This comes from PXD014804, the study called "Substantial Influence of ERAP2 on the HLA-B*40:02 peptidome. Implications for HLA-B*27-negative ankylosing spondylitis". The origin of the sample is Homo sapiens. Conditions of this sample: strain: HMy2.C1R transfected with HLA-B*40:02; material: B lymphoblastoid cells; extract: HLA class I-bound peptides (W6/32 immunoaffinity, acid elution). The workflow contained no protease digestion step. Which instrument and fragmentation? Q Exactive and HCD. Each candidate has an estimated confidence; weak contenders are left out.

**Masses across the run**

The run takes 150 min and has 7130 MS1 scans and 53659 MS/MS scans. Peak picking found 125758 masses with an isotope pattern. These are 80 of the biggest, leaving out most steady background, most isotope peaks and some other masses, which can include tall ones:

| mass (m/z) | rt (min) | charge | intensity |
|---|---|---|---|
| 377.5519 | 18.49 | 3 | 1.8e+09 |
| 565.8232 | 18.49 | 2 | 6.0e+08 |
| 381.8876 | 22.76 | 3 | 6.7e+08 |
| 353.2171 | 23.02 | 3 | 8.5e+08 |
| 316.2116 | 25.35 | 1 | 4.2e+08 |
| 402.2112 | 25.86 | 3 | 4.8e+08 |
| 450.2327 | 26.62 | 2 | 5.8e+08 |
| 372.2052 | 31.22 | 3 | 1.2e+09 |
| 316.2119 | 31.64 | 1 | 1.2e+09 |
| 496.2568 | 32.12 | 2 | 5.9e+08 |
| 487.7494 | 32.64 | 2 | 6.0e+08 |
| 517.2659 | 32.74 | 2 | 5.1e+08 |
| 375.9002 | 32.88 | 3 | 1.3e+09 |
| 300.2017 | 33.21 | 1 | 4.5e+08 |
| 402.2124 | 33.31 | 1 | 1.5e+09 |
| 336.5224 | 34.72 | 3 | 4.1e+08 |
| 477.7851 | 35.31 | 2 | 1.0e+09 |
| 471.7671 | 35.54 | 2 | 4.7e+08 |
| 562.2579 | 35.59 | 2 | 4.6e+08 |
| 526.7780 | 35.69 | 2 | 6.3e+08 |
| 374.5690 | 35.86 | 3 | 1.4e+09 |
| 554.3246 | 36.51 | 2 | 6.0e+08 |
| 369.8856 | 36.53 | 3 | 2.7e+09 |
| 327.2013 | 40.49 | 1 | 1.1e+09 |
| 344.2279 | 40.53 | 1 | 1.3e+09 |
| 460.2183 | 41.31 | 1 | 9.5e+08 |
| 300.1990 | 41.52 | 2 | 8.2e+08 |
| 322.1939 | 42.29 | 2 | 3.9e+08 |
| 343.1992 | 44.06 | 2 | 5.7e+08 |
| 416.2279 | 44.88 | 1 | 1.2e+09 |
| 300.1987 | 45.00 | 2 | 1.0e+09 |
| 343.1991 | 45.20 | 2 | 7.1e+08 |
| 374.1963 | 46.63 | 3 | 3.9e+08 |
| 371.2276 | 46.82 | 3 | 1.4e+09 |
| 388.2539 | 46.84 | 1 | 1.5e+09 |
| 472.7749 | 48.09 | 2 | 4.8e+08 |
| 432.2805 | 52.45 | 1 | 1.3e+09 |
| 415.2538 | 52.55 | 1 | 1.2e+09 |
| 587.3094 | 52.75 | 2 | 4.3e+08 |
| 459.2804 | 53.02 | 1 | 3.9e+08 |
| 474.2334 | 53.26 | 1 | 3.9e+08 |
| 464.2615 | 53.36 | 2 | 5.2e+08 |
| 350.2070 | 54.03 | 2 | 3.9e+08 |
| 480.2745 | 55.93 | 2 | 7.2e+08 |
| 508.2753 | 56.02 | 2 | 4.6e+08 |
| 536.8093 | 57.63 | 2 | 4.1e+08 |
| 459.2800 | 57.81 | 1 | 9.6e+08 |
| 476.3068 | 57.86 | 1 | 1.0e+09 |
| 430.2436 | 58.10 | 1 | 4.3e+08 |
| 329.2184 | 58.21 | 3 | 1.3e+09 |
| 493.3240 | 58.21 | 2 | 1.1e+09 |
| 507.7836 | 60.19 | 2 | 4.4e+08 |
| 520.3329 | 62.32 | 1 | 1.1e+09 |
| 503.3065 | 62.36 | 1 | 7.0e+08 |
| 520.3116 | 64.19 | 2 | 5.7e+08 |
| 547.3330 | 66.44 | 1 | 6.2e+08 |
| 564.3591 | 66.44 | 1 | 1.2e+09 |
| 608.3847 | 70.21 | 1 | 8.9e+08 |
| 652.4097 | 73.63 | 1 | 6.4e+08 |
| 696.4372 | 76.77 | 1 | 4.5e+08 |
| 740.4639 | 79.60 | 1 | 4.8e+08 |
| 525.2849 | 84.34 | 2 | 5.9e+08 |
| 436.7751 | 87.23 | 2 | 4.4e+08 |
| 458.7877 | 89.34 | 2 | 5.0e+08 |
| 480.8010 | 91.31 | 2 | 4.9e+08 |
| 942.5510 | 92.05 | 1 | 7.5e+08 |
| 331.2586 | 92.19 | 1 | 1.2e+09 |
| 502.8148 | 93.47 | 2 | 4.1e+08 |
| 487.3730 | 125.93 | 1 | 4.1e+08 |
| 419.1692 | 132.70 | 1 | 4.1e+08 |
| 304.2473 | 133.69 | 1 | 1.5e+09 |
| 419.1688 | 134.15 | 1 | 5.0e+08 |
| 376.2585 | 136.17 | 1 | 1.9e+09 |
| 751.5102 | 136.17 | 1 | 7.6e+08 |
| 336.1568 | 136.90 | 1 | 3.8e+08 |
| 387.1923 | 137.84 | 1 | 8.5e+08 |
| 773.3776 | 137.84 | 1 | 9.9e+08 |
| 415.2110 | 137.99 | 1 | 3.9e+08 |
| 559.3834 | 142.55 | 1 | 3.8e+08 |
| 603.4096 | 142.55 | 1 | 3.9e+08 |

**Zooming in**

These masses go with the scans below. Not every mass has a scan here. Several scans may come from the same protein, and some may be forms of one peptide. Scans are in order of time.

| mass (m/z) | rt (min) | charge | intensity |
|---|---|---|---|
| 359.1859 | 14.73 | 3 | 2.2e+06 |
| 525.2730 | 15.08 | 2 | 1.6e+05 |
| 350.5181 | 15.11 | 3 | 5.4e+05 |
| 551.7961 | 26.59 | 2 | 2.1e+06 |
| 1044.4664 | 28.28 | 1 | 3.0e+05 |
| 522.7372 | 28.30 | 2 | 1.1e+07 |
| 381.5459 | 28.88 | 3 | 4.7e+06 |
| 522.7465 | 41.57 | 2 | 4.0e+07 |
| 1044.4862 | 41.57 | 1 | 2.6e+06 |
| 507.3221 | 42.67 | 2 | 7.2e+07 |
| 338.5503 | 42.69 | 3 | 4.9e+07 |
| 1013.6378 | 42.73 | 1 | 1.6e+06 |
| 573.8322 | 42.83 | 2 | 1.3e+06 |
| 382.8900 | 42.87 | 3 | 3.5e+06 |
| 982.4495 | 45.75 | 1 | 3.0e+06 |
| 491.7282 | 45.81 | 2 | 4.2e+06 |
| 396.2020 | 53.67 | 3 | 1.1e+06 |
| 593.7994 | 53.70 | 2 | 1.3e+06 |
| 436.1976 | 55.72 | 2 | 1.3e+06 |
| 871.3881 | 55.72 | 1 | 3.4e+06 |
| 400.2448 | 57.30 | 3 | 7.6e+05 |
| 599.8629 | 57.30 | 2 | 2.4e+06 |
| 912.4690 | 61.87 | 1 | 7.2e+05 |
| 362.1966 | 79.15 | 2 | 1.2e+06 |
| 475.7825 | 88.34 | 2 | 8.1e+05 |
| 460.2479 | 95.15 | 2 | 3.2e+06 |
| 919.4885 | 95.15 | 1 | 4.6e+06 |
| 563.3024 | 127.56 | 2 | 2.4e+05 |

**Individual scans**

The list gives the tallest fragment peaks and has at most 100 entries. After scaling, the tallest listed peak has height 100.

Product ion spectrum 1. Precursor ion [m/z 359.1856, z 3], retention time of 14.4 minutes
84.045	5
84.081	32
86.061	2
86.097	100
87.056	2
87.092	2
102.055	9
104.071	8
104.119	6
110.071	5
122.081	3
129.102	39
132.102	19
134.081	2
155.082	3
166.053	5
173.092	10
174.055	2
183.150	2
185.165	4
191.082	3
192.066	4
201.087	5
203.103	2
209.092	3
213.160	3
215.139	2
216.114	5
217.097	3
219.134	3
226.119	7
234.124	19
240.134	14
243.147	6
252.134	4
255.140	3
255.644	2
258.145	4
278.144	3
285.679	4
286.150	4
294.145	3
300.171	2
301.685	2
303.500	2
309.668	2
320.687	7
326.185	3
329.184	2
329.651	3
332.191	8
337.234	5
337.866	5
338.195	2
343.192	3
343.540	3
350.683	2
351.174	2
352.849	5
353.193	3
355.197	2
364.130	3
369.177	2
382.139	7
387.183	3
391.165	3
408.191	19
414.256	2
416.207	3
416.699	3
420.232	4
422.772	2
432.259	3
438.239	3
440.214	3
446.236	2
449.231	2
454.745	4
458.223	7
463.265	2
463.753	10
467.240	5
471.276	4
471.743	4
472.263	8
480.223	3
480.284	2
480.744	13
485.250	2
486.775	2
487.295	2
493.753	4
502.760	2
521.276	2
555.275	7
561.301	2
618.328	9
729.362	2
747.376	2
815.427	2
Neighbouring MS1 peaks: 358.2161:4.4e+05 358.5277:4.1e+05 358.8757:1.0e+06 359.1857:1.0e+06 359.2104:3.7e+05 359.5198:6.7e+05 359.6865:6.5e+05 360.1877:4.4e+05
Annotation: 84.045: imm(E-H2O); 84.081: imm(K-NH3); 86.097: imm(L/I); 87.056: imm(N); 102.055: imm(E); 166.053: y1; 173.092: a2; 201.087: b2; 278.144: b5²⁺; 294.145: y2; 309.668: y5²⁺; 329.184: b3; 355.197: KEP internal; 391.165: y3-NH3; 408.191: y3; 438.239: y7²⁺; 440.214: b4-H2O; 458.223: b4; 493.753: y8-H2O²⁺; 502.760: y8²⁺; 521.276: y4; 555.275: b5; 618.328: y5; 729.362: y6-H2O; 747.376: y6
Proposed sequence: AEKEPINKM(ox) (99%)
Protein: Active breakpoint cluster region-related protein (ABR, Q12979)

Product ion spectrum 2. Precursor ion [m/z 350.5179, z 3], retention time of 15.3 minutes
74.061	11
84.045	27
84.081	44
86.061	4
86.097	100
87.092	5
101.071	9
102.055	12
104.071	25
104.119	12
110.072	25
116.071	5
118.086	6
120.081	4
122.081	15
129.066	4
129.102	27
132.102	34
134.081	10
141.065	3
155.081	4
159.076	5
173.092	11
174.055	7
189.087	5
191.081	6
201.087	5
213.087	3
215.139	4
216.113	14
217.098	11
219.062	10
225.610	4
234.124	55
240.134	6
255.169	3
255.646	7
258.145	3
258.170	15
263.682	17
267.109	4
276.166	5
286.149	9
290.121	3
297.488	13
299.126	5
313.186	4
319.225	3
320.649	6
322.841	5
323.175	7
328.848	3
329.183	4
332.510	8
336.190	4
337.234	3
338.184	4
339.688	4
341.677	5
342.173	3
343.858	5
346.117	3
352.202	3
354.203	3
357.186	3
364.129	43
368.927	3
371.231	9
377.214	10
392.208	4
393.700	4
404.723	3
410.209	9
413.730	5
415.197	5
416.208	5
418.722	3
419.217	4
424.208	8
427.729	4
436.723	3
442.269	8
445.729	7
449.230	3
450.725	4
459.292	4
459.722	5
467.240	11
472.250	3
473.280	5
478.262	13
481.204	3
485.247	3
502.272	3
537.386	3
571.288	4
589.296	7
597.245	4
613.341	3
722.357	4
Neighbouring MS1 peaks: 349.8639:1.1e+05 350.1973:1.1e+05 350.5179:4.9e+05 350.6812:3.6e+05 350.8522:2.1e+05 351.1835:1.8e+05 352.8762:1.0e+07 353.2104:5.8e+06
Annotation: 84.045: imm(E-H2O); 84.081: imm(K-NH3); 86.097: imm(L/I); 101.071: imm(Q); 102.055: imm(E); 132.102: y1; 173.092: a2; 201.087: b2; 234.124: b4-H2O²⁺; 329.183: precursor-CH4SO³⁺; 357.186: b3; 415.197: b7-H2O²⁺; 424.208: b7²⁺; 450.725: b8-H2O²⁺; 459.722: b8²⁺; 467.240: b4-H2O; 485.247: b4; 613.341: b5
Proposed sequence: AERQKM(ox)SAL (98%)
Protein: Cingulin (CGN, Q9P2M7)

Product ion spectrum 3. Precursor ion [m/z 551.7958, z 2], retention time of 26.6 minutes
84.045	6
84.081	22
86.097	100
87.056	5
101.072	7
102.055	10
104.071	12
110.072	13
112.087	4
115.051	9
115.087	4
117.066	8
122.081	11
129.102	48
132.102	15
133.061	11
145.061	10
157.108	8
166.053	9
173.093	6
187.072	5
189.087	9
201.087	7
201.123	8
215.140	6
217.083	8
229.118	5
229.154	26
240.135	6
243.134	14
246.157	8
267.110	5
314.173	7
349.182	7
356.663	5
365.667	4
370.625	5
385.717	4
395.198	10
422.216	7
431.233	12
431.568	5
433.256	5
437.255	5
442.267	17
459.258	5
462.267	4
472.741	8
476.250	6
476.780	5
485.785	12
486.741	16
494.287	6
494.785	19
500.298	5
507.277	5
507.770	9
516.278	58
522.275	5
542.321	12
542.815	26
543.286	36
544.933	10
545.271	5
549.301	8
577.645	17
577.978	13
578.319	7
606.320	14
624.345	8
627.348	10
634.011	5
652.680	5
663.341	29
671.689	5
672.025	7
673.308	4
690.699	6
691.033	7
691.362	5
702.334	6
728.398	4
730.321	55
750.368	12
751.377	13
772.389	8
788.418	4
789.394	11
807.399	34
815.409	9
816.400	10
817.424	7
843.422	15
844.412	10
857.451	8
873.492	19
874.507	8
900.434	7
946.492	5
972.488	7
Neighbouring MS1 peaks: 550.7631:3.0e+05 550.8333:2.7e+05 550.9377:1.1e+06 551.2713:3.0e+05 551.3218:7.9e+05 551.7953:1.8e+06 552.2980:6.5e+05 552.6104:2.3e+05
Annotation: 84.045: imm(E-H2O); 86.097: imm(L/I); 102.055: imm(E); 112.087: imm(R-NH3); 246.157: y2; 314.173: b5²⁺; 476.250: y4; 507.277: b8²⁺; 543.286: precursor-NH3²⁺; 627.348: b5; 728.398: b6; 857.451: b7; 946.492: y8
Proposed sequence: REIVETERA (90%)
Protein: Pleckstrin homology domain-containing family G member 2 (PLEKHG2, Q9H7P9)

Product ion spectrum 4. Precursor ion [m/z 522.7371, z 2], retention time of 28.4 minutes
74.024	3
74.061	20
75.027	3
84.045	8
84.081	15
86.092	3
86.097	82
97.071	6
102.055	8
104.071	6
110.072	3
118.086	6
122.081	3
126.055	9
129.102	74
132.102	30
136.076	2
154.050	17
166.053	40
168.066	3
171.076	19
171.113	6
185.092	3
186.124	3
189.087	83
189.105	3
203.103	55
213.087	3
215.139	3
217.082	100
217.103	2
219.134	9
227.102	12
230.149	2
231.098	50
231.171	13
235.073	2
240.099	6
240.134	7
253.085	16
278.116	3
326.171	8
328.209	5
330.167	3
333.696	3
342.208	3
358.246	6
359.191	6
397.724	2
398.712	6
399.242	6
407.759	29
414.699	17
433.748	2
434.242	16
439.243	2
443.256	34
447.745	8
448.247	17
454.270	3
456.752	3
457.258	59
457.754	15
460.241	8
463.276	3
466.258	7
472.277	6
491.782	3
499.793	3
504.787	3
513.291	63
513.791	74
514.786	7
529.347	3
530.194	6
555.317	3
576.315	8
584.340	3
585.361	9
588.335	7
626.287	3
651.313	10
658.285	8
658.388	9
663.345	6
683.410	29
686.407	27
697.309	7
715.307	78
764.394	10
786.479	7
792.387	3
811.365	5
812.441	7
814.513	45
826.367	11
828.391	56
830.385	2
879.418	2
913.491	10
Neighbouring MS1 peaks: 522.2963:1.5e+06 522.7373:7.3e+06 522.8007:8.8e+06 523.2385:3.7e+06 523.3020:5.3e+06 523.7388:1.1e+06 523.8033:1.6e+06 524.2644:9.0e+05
Annotation: 84.045: imm(E-H2O); 84.081: imm(K-NH3); 86.097: imm(L/I); 102.055: imm(E); 136.076: imm(Y); 166.053: y1; 189.087: a2; 217.082: b2; 235.073: y2-H2O; 253.085: y2; 330.167: b3; 414.699: y7²⁺; 530.194: y4; 651.313: y6-CH4SO; 658.285: y5; 715.307: y6; 764.394: a7; 792.387: b7; 811.365: y7-NH3; 828.391: y7; 879.418: b8
Proposed sequence: SEIGKNYSM(ox) (99%)
Protein: E3 SUMO-protein ligase PIAS2 (PIAS2, O75928)
Probable second peptide in the scan: TEKTKPEVL (2+), giving 132.102: y1; 231.098: b2; 231.171: y2; 359.191: b3; 460.241: b4; 585.361: y5; 588.335: b5; 686.407: y6

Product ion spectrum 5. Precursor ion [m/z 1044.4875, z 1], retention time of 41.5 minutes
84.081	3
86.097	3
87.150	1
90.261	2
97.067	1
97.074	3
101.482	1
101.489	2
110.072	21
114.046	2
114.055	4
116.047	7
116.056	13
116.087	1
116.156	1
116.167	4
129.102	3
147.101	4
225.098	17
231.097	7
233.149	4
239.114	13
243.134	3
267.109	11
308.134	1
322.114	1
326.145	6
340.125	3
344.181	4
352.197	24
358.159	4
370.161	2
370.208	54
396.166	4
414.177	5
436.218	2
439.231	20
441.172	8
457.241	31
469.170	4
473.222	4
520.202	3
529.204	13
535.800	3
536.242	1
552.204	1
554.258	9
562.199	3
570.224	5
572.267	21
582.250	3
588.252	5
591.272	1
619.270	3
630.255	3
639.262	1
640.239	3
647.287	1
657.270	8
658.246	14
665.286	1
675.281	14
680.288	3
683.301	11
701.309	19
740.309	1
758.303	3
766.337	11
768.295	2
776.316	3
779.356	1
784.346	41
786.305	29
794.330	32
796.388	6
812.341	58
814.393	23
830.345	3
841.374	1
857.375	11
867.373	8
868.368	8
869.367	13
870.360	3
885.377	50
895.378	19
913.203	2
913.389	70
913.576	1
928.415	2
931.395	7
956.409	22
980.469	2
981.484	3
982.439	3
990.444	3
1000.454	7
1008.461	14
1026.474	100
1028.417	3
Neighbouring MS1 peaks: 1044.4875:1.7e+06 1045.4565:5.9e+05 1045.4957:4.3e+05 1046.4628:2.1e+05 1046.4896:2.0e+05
Annotation: 86.097: imm(L/I); 110.072: imm(H); 225.098: SH internal; 231.097: b2; 233.149: y2; 239.114: HT internal; 243.134: EI internal; 308.134: SHT-H2O internal; 322.114: DSH-H2O internal; 326.145: SHT internal; 340.125: DSH internal; 344.181: b3; 352.197: y3-H2O; 358.159: IED internal; 370.208: y3; 439.231: y4-H2O; 441.172: DSHT internal; 457.241: y4; 469.170: EDSH internal; 473.222: b4; 554.258: y5-H2O; 572.267: y5; 588.252: b5; 647.287: a6; 657.270: b6-H2O; 675.281: b6; 683.301: y6-H2O; 701.309: y6; 784.346: a7; 794.330: b7-H2O; 796.388: y7-H2O; 812.341: b7; 814.393: y7; 895.378: b8-H2O; 913.389: b8; 1026.474: precursor-H2O
Proposed sequence: TEIEDSHTL (99%)
Protein: FAST kinase domain-containing protein 4 (TBRG4, Q969Z0)
Probable second peptide in the scan: HEFDEQVAA (1+), giving 267.109: b2; 414.177: b3; 529.204: b4; 658.246: b5; 779.356: y7; 786.305: b6; 885.377: b7; 956.409: b8

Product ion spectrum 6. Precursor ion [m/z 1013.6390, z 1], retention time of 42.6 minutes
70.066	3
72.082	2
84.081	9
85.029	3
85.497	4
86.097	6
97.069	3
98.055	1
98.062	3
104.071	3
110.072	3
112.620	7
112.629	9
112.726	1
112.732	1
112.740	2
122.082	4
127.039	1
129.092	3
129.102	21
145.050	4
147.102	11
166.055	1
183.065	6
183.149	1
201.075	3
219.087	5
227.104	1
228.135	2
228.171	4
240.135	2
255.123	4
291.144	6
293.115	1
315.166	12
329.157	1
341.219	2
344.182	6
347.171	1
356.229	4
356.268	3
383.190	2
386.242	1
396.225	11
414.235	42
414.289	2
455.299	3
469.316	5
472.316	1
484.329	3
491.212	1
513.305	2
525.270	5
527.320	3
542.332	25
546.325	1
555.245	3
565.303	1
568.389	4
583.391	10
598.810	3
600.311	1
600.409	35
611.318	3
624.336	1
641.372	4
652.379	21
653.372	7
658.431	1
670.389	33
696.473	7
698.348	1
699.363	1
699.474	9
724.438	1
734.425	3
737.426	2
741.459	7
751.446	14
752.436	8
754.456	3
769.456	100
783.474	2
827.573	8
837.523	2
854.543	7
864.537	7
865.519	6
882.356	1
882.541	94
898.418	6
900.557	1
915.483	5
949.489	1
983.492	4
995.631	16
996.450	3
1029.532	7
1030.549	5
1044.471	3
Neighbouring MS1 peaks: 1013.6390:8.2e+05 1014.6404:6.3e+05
Annotation: 72.082: imm(V); 84.081: imm(K-NH3); 86.097: imm(L/I); 228.135: QV internal; 228.171: KV internal; 315.166: b3; 341.219: QVL internal; 356.229: VKQ internal; 356.268: KVK internal; 386.242: a4; 396.225: b4-H2O; 414.235: b4; 455.299: VKQV internal; 469.316: KQVL internal; 472.316: y4; 542.332: b5; 600.409: y5; 652.379: b6-H2O; 670.389: b6; 699.474: y6; 741.459: a7; 751.446: b7-H2O; 752.436: b7-NH3; 769.456: b7; 827.573: y7; 854.543: a8; 864.537: b8-H2O; 865.519: b8-NH3; 882.541: b8; 995.631: precursor-H2O
Proposed sequence: GEKVKQVLL (99%)
Protein: Flotillin-2 (FLOT2, Q14254)

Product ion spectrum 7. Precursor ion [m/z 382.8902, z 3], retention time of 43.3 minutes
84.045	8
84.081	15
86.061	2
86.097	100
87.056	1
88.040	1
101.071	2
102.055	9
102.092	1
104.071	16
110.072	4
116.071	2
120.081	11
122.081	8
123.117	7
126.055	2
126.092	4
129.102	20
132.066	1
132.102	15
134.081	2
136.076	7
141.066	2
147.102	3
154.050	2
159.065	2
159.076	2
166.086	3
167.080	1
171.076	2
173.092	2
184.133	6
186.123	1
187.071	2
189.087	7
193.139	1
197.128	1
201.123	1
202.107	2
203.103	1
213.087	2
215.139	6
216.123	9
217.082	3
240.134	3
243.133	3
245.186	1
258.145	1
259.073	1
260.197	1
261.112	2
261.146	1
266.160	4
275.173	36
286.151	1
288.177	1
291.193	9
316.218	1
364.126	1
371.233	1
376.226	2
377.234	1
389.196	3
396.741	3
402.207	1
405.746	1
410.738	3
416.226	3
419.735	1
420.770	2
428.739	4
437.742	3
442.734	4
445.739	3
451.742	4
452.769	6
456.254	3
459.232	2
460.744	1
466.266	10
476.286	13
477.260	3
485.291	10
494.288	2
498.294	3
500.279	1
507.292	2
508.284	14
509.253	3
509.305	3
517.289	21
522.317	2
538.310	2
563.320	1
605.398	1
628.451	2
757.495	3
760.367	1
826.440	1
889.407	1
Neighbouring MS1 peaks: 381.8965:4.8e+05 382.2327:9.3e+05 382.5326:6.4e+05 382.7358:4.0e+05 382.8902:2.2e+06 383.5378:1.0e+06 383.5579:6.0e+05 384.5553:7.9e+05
Annotation: 84.045: imm(E-H2O); 84.081: imm(K-NH3); 86.097: imm(L/I); 102.055: imm(E); 132.102: y1; 215.139: a2; 243.133: b2; 245.186: y2; 402.207: b6²⁺; 420.770: y7-CH4SO²⁺; 442.734: b7-H2O²⁺; 451.742: b7²⁺; 452.769: y7²⁺; 485.291: y8-CH4SO²⁺; 508.284: b8²⁺; 517.289: y8²⁺; 628.451: y5; 757.495: y6
Proposed sequence: IEM(ox)EKRVIL (99%)
Protein: Caspase-8 (CASP8, Q14790)

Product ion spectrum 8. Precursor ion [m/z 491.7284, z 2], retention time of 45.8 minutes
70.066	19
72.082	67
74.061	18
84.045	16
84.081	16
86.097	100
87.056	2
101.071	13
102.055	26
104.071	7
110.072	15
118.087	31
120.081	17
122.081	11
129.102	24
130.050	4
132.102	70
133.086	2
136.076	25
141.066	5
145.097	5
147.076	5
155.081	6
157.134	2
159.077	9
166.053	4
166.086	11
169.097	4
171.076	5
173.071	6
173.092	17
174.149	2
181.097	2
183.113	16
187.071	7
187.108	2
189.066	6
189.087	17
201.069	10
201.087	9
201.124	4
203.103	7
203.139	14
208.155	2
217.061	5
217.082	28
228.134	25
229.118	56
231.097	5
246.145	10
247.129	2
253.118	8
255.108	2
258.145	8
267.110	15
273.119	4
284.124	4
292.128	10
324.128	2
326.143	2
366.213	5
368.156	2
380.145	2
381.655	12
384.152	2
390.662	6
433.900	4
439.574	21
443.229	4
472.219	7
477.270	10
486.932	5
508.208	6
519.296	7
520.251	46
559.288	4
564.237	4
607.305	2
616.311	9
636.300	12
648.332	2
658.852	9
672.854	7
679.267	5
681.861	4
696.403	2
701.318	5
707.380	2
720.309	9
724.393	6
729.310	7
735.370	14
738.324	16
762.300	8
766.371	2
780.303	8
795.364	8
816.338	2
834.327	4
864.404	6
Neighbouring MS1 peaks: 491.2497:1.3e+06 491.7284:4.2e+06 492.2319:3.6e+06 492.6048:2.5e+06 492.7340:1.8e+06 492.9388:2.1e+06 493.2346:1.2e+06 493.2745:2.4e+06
Annotation: 74.061: a1; 84.045: imm(Q-NH3); 86.097: imm(L/I); 87.056: imm(N); 101.071: imm(Q); 132.102: y1; 136.076: imm(Y); 189.087: a2; 203.139: y2; 217.082: b2; 255.108: GNT-H2O internal; 273.119: GNT internal; 380.145: b3; 508.208: b4; 679.267: b6; 762.300: b7-H2O; 766.371: y7; 834.327: b8-NH3
Proposed sequence: TDYQGNTAL (99%)
Protein: Ankyrin repeat domain-containing protein 46 (ANKRD46, Q86W74)

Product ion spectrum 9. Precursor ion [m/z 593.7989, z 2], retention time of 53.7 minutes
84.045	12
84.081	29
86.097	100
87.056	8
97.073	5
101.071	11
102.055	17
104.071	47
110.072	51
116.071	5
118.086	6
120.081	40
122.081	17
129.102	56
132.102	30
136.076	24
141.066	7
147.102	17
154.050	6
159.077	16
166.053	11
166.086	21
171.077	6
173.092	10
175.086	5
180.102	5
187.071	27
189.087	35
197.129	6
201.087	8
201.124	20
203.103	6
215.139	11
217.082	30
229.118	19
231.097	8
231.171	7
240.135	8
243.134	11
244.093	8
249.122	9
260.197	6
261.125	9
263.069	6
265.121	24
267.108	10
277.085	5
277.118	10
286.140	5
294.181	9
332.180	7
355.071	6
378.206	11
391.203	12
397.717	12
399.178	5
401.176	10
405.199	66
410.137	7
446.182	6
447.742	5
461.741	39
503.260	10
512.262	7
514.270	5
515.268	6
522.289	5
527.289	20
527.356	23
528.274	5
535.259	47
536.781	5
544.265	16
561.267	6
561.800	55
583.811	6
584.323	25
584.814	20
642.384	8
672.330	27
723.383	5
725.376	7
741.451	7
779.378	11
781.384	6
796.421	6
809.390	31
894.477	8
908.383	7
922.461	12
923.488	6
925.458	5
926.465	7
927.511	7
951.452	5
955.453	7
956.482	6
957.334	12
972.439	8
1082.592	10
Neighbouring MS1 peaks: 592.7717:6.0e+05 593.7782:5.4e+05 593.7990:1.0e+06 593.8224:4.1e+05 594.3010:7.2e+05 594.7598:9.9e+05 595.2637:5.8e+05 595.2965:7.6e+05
Annotation: 84.045: imm(E-H2O); 86.097: imm(L/I); 102.055: imm(E); 110.072: imm(H); 118.086: y1; 201.124: y2-CH4SO; 265.121: y2; 378.206: y3; 401.176: b3; 405.199: b7²⁺; 461.741: b8²⁺; 515.268: y4; 535.259: b9²⁺; 561.800: precursor-CH4SO²⁺; 672.330: b6; 809.390: b7
Proposed sequence: REDLSAHLM(ox)V (99%)
Protein: Proteasome subunit beta type-9 (PSMB9, P28065)

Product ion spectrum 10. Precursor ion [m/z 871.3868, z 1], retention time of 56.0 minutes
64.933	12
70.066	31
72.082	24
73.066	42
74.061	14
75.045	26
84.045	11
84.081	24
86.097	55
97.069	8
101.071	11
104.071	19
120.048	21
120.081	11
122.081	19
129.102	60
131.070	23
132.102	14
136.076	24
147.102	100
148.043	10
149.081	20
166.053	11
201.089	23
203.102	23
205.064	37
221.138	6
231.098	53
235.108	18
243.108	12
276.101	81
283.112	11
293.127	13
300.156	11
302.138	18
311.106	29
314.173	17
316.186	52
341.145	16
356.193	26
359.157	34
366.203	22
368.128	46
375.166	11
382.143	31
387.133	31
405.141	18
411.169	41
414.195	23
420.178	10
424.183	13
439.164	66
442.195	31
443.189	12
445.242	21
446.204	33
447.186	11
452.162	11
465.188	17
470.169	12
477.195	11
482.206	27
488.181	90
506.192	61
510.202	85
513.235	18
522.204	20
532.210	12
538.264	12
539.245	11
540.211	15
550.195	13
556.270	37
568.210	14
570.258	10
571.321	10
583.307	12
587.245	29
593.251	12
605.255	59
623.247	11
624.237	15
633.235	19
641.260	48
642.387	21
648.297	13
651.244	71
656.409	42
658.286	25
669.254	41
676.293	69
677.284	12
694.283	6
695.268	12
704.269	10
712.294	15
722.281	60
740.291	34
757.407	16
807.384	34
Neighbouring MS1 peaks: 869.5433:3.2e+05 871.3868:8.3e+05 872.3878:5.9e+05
Annotation: 74.061: a1; 84.045: imm(E-H2O); 86.097: imm(L/I); 132.102: y1; 136.076: imm(Y); 203.102: a2; 231.098: b2; 276.101: AGM(ox) internal; 302.138: b3; 341.145: b4-H2O; 359.157: b4; 366.203: y3; 368.128: GM(ox)Y internal; 382.143: M(ox)YA internal; 439.164: AGM(ox)Y internal; 442.195: b5-CH4SO; 488.181: b5-H2O; 506.192: b5; 513.235: y4; 570.258: y5; 605.255: b6-CH4SO; 641.260: a6; 651.244: b6-H2O; 669.254: b6; 676.293: b7-CH4SO; 712.294: a7; 722.281: b7-H2O; 740.291: b7; 807.384: precursor-CH4SO
Proposed sequence: TEAGM(ox)YAL (99%)
Protein: 26S proteasome regulatory subunit 8 (PSMC5, P62195)

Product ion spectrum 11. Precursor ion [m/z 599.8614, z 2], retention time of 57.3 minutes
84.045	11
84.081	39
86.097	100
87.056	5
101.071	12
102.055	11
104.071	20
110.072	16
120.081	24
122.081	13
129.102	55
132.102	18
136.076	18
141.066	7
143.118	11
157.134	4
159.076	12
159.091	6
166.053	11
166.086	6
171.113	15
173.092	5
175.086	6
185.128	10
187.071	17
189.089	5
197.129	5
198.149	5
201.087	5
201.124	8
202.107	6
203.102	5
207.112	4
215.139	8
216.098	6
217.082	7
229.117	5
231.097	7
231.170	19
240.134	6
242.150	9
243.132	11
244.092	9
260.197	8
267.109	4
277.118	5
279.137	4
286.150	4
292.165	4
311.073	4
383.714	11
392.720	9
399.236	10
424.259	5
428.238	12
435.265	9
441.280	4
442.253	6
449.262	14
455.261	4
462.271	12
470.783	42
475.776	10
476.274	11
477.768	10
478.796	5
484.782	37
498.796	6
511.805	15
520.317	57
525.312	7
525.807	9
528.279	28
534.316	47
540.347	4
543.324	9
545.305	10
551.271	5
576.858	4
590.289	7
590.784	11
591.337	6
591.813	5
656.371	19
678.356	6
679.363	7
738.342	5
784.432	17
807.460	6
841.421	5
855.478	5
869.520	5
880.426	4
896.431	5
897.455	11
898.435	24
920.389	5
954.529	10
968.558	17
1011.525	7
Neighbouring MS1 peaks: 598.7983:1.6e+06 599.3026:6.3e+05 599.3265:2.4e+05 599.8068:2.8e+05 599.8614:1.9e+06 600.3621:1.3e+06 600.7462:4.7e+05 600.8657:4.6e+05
Annotation: 84.045: imm(E-H2O); 84.081: imm(K-NH3); 86.097: imm(L/I); 101.071: imm(Q); 102.055: imm(E); 132.102: y1; 231.170: y2; 286.150: b2; 383.714: b6-H2O²⁺; 392.720: b6²⁺; 399.236: b3; 441.280: KQLA internal; 449.262: b7²⁺; 475.776: b8-H2O²⁺; 476.274: b8-H2O²⁺ 13C; 484.782: b8²⁺; 525.312: b9-H2O²⁺; 525.807: b9-NH3²⁺; 528.279: b4; 534.316: b9²⁺; 656.371: b5; 784.432: b6; 968.558: b8
Proposed sequence: RELEKQLAVL (98%)
Protein: Cingulin (CGN, Q9P2M7)

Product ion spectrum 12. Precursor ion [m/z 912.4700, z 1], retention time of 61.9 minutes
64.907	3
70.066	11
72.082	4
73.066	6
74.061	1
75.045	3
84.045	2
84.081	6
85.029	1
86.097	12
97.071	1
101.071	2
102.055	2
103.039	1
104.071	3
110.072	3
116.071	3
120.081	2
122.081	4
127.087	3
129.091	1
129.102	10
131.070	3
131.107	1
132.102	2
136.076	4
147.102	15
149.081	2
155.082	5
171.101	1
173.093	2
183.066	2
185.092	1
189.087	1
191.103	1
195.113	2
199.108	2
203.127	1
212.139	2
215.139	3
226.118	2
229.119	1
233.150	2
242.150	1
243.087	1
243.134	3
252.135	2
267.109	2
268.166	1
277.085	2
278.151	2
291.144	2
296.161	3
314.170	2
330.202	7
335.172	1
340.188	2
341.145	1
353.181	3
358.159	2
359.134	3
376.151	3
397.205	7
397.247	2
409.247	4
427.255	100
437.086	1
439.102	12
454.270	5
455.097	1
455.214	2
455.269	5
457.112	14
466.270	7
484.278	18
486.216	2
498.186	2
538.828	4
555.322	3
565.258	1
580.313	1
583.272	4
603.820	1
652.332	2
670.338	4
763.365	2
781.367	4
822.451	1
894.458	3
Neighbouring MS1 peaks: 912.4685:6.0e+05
Annotation: 70.066: imm(P); 74.061: imm(T); 84.045: imm(E-H2O); 86.097: imm(L/I); 102.055: imm(E); 127.087: GP-CO internal; 132.102: y1; 155.082: GP internal; 195.113: PP internal; 199.108: PT internal; 215.139: a2; 226.118: AGP internal; 233.150: y2; 243.134: b2; 252.135: GPP internal; 278.151: PPT-H2O internal; 296.161: PPT internal; 330.202: y3; 341.145: DAGP internal; 353.181: GPPT internal; 358.159: b3; 409.247: y4-H2O; 427.255: y4; 466.270: y5-H2O; 484.278: y5; 486.216: b5; 565.258: b6-H2O; 583.272: b6; 652.332: y7-H2O; 670.338: y7; 763.365: b8-H2O; 781.367: b8; 894.458: precursor-H2O
Proposed sequence: LEDAGPPTL (99%)
Protein: Pleckstrin homology domain-containing family G member 2 (PLEKHG2, Q9H7P9)

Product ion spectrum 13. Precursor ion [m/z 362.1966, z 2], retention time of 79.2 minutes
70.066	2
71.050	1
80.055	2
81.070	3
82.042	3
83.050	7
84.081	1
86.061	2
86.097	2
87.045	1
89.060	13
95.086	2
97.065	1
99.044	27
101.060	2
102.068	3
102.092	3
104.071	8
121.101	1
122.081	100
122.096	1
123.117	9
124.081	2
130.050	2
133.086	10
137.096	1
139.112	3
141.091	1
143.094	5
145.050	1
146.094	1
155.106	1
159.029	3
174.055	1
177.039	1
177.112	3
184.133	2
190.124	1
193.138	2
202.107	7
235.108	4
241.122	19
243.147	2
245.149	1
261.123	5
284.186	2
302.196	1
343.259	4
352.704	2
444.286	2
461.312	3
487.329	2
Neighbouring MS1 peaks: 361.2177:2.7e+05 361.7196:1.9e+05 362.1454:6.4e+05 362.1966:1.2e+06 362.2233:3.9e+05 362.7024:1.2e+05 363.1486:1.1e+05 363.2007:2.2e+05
Annotation: nothing assigned
Proposed sequence: no reliable match

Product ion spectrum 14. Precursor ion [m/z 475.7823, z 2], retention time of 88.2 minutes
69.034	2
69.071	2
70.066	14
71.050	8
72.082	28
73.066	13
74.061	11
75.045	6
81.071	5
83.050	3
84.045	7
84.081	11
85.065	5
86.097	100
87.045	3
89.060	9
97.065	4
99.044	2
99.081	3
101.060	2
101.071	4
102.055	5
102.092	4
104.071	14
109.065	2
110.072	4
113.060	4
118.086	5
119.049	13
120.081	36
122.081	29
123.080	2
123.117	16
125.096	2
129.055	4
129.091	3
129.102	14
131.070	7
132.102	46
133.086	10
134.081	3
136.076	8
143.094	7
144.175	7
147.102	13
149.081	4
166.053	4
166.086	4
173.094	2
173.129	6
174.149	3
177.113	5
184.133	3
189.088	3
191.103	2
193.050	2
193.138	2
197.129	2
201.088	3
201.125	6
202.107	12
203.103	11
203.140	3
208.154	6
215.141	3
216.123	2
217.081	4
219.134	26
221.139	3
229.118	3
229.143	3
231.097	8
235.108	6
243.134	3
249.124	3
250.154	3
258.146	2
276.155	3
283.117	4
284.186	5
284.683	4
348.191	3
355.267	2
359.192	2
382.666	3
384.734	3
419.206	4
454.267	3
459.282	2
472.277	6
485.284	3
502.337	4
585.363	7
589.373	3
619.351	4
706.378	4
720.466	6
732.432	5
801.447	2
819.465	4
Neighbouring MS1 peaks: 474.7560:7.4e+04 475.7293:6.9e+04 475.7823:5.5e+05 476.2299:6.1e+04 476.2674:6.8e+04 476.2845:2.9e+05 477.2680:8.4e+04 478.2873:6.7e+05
Annotation: 74.061: a1; 84.045: imm(E-H2O); 84.081: imm(K-NH3); 86.097: imm(L/I); 102.055: imm(E); 120.081: imm(F); 132.102: y1; 201.125: y2-H2O; 203.103: a2; 219.134: y2; 231.097: b2; 348.191: y3-H2O; 359.192: b3; 454.267: b4-H2O; 472.277: b4; 502.337: KLIF internal; 585.363: b5; 720.466: y6; 732.432: b6; 801.447: b7-H2O; 819.465: b7
Proposed sequence: TEKLIFSL (99%)
Protein: Plasma membrane ascorbate-dependent reductase CYBRD1 (CYBRD1, Q53TN4)

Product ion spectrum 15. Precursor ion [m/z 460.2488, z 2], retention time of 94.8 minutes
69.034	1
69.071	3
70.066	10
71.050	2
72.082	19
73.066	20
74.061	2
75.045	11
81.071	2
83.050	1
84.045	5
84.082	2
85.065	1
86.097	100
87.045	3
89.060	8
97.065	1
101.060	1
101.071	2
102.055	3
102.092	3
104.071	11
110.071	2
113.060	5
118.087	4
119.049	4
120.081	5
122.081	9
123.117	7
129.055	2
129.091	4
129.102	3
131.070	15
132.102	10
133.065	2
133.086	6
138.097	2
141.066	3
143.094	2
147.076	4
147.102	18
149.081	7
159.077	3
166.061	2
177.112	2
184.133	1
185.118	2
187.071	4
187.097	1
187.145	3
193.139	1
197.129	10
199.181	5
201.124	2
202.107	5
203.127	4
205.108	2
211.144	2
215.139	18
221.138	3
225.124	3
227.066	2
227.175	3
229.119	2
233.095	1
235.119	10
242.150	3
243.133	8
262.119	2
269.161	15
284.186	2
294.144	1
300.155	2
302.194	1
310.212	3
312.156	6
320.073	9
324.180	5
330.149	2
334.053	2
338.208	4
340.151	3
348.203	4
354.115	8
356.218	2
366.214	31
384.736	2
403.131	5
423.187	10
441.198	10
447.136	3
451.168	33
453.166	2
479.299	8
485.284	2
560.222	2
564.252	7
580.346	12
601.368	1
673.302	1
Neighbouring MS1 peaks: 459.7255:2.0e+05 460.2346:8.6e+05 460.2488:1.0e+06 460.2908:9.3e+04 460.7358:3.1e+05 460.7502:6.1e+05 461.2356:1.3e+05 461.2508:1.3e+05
Annotation: 70.066: imm(P); 74.061: imm(T); 84.045: a1; 86.097: imm(L/I); 101.071: imm(Q); 110.071: imm(H); 132.102: y1; 227.066: b2; 269.161: y2; 312.156: a3; 340.151: b3; 348.203: y3-H2O; 366.214: y3; 423.187: b4-H2O; 441.198: b4; 479.299: y4; 580.346: y5
Proposed sequence: (pyro)-QDITLPHL (99%)
Protein: FAST kinase domain-containing protein 4 (TBRG4, Q969Z0)

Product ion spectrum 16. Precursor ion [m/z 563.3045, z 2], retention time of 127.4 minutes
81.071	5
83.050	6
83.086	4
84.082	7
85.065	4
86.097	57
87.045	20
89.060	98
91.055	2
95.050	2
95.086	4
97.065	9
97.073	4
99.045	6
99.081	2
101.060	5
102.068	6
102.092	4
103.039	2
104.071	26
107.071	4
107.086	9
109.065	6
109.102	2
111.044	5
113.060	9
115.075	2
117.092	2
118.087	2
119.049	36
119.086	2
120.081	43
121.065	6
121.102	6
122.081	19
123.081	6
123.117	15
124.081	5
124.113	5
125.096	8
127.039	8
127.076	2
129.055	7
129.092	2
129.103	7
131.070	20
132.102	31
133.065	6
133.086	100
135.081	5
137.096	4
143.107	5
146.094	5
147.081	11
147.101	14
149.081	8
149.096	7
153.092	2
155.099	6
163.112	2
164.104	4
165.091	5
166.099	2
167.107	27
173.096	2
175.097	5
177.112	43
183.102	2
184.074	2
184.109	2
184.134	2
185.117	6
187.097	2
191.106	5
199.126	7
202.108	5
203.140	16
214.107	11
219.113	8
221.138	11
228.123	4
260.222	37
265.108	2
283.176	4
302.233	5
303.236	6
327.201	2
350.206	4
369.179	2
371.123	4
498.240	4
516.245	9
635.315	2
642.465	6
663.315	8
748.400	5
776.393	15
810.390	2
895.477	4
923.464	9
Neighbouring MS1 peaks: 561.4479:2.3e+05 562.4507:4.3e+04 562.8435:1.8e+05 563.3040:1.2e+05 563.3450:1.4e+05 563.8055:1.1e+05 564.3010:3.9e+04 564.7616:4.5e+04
Annotation: 84.082: imm(K-NH3); 86.097: imm(L/I); 120.081: imm(F); 132.102: y1; 203.140: y2; 350.206: y3; 369.179: b3; 498.240: b4-H2O; 516.245: b4; 635.315: a5; 663.315: b5; 748.400: a6; 776.393: b6; 895.477: a7; 923.464: b7
Proposed sequence: (pyro)-QEKFFIFAL (98%)
Protein: E3 SUMO-protein ligase PIAS2 (PIAS2, O75928)

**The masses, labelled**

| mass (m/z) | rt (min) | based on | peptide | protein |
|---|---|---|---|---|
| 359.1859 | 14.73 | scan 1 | AEKEPINKM(ox) | ABR |
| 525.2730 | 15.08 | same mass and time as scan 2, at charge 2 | AERQKM(ox)SAL | CGN |
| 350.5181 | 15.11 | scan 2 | AERQKM(ox)SAL | CGN |
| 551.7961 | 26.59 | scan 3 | REIVETERA | PLEKHG2 |
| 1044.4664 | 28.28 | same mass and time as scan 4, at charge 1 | SEIGKNYSM(ox) | PIAS2 |
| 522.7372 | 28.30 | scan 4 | SEIGKNYSM(ox) | PIAS2 |
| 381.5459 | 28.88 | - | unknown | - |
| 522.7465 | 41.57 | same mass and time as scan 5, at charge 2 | TEIEDSHTL | TBRG4 |
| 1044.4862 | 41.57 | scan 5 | TEIEDSHTL | TBRG4 |
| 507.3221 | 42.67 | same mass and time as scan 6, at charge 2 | GEKVKQVLL | FLOT2 |
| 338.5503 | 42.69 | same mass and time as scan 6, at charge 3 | GEKVKQVLL | FLOT2 |
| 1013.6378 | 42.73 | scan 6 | GEKVKQVLL | FLOT2 |
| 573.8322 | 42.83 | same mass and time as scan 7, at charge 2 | IEM(ox)EKRVIL | CASP8 |
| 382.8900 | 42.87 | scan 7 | IEM(ox)EKRVIL | CASP8 |
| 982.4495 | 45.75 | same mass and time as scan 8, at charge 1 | TDYQGNTAL | ANKRD46 |
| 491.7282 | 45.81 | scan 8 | TDYQGNTAL | ANKRD46 |
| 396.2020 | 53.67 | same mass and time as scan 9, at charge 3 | REDLSAHLM(ox)V | PSMB9 |
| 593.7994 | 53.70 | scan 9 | REDLSAHLM(ox)V | PSMB9 |
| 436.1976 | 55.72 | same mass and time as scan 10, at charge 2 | TEAGM(ox)YAL | PSMC5 |
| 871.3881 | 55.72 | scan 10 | TEAGM(ox)YAL | PSMC5 |
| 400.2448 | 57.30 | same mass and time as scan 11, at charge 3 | RELEKQLAVL | CGN |
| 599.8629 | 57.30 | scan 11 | RELEKQLAVL | CGN |
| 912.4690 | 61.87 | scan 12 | LEDAGPPTL | PLEKHG2 |
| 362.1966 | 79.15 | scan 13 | unknown | - |
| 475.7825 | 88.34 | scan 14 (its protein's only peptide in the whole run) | TEKLIFSL | CYBRD1 (rests on one peptide) |
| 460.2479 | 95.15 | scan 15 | (pyro)-QDITLPHL | TBRG4 |
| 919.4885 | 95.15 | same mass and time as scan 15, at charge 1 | (pyro)-QDITLPHL | TBRG4 |
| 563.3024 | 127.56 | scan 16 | (pyro)-QEKFFIFAL | PIAS2 |

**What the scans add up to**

- Scans 2 and 11: 2 peptides of Cingulin (CGN, Q9P2M7). These scans cover residues 545-553 and 660-669 of its 1203 residues.
- Scans 3 and 12: 2 peptides of Pleckstrin homology domain-containing family G member 2 (PLEKHG2, Q9H7P9). These scans cover residues 108-116 and 527-535 of its 1386 residues.
- Scans 4 and 16: 2 peptides of E3 SUMO-protein ligase PIAS2 (PIAS2, O75928). These scans cover residues 175-183 and 283-291 of its 621 residues.
- Scans 5 and 15: 2 peptides of FAST kinase domain-containing protein 4 (TBRG4, Q969Z0). These scans cover residues 216-224 and 362-369 of its 631 residues.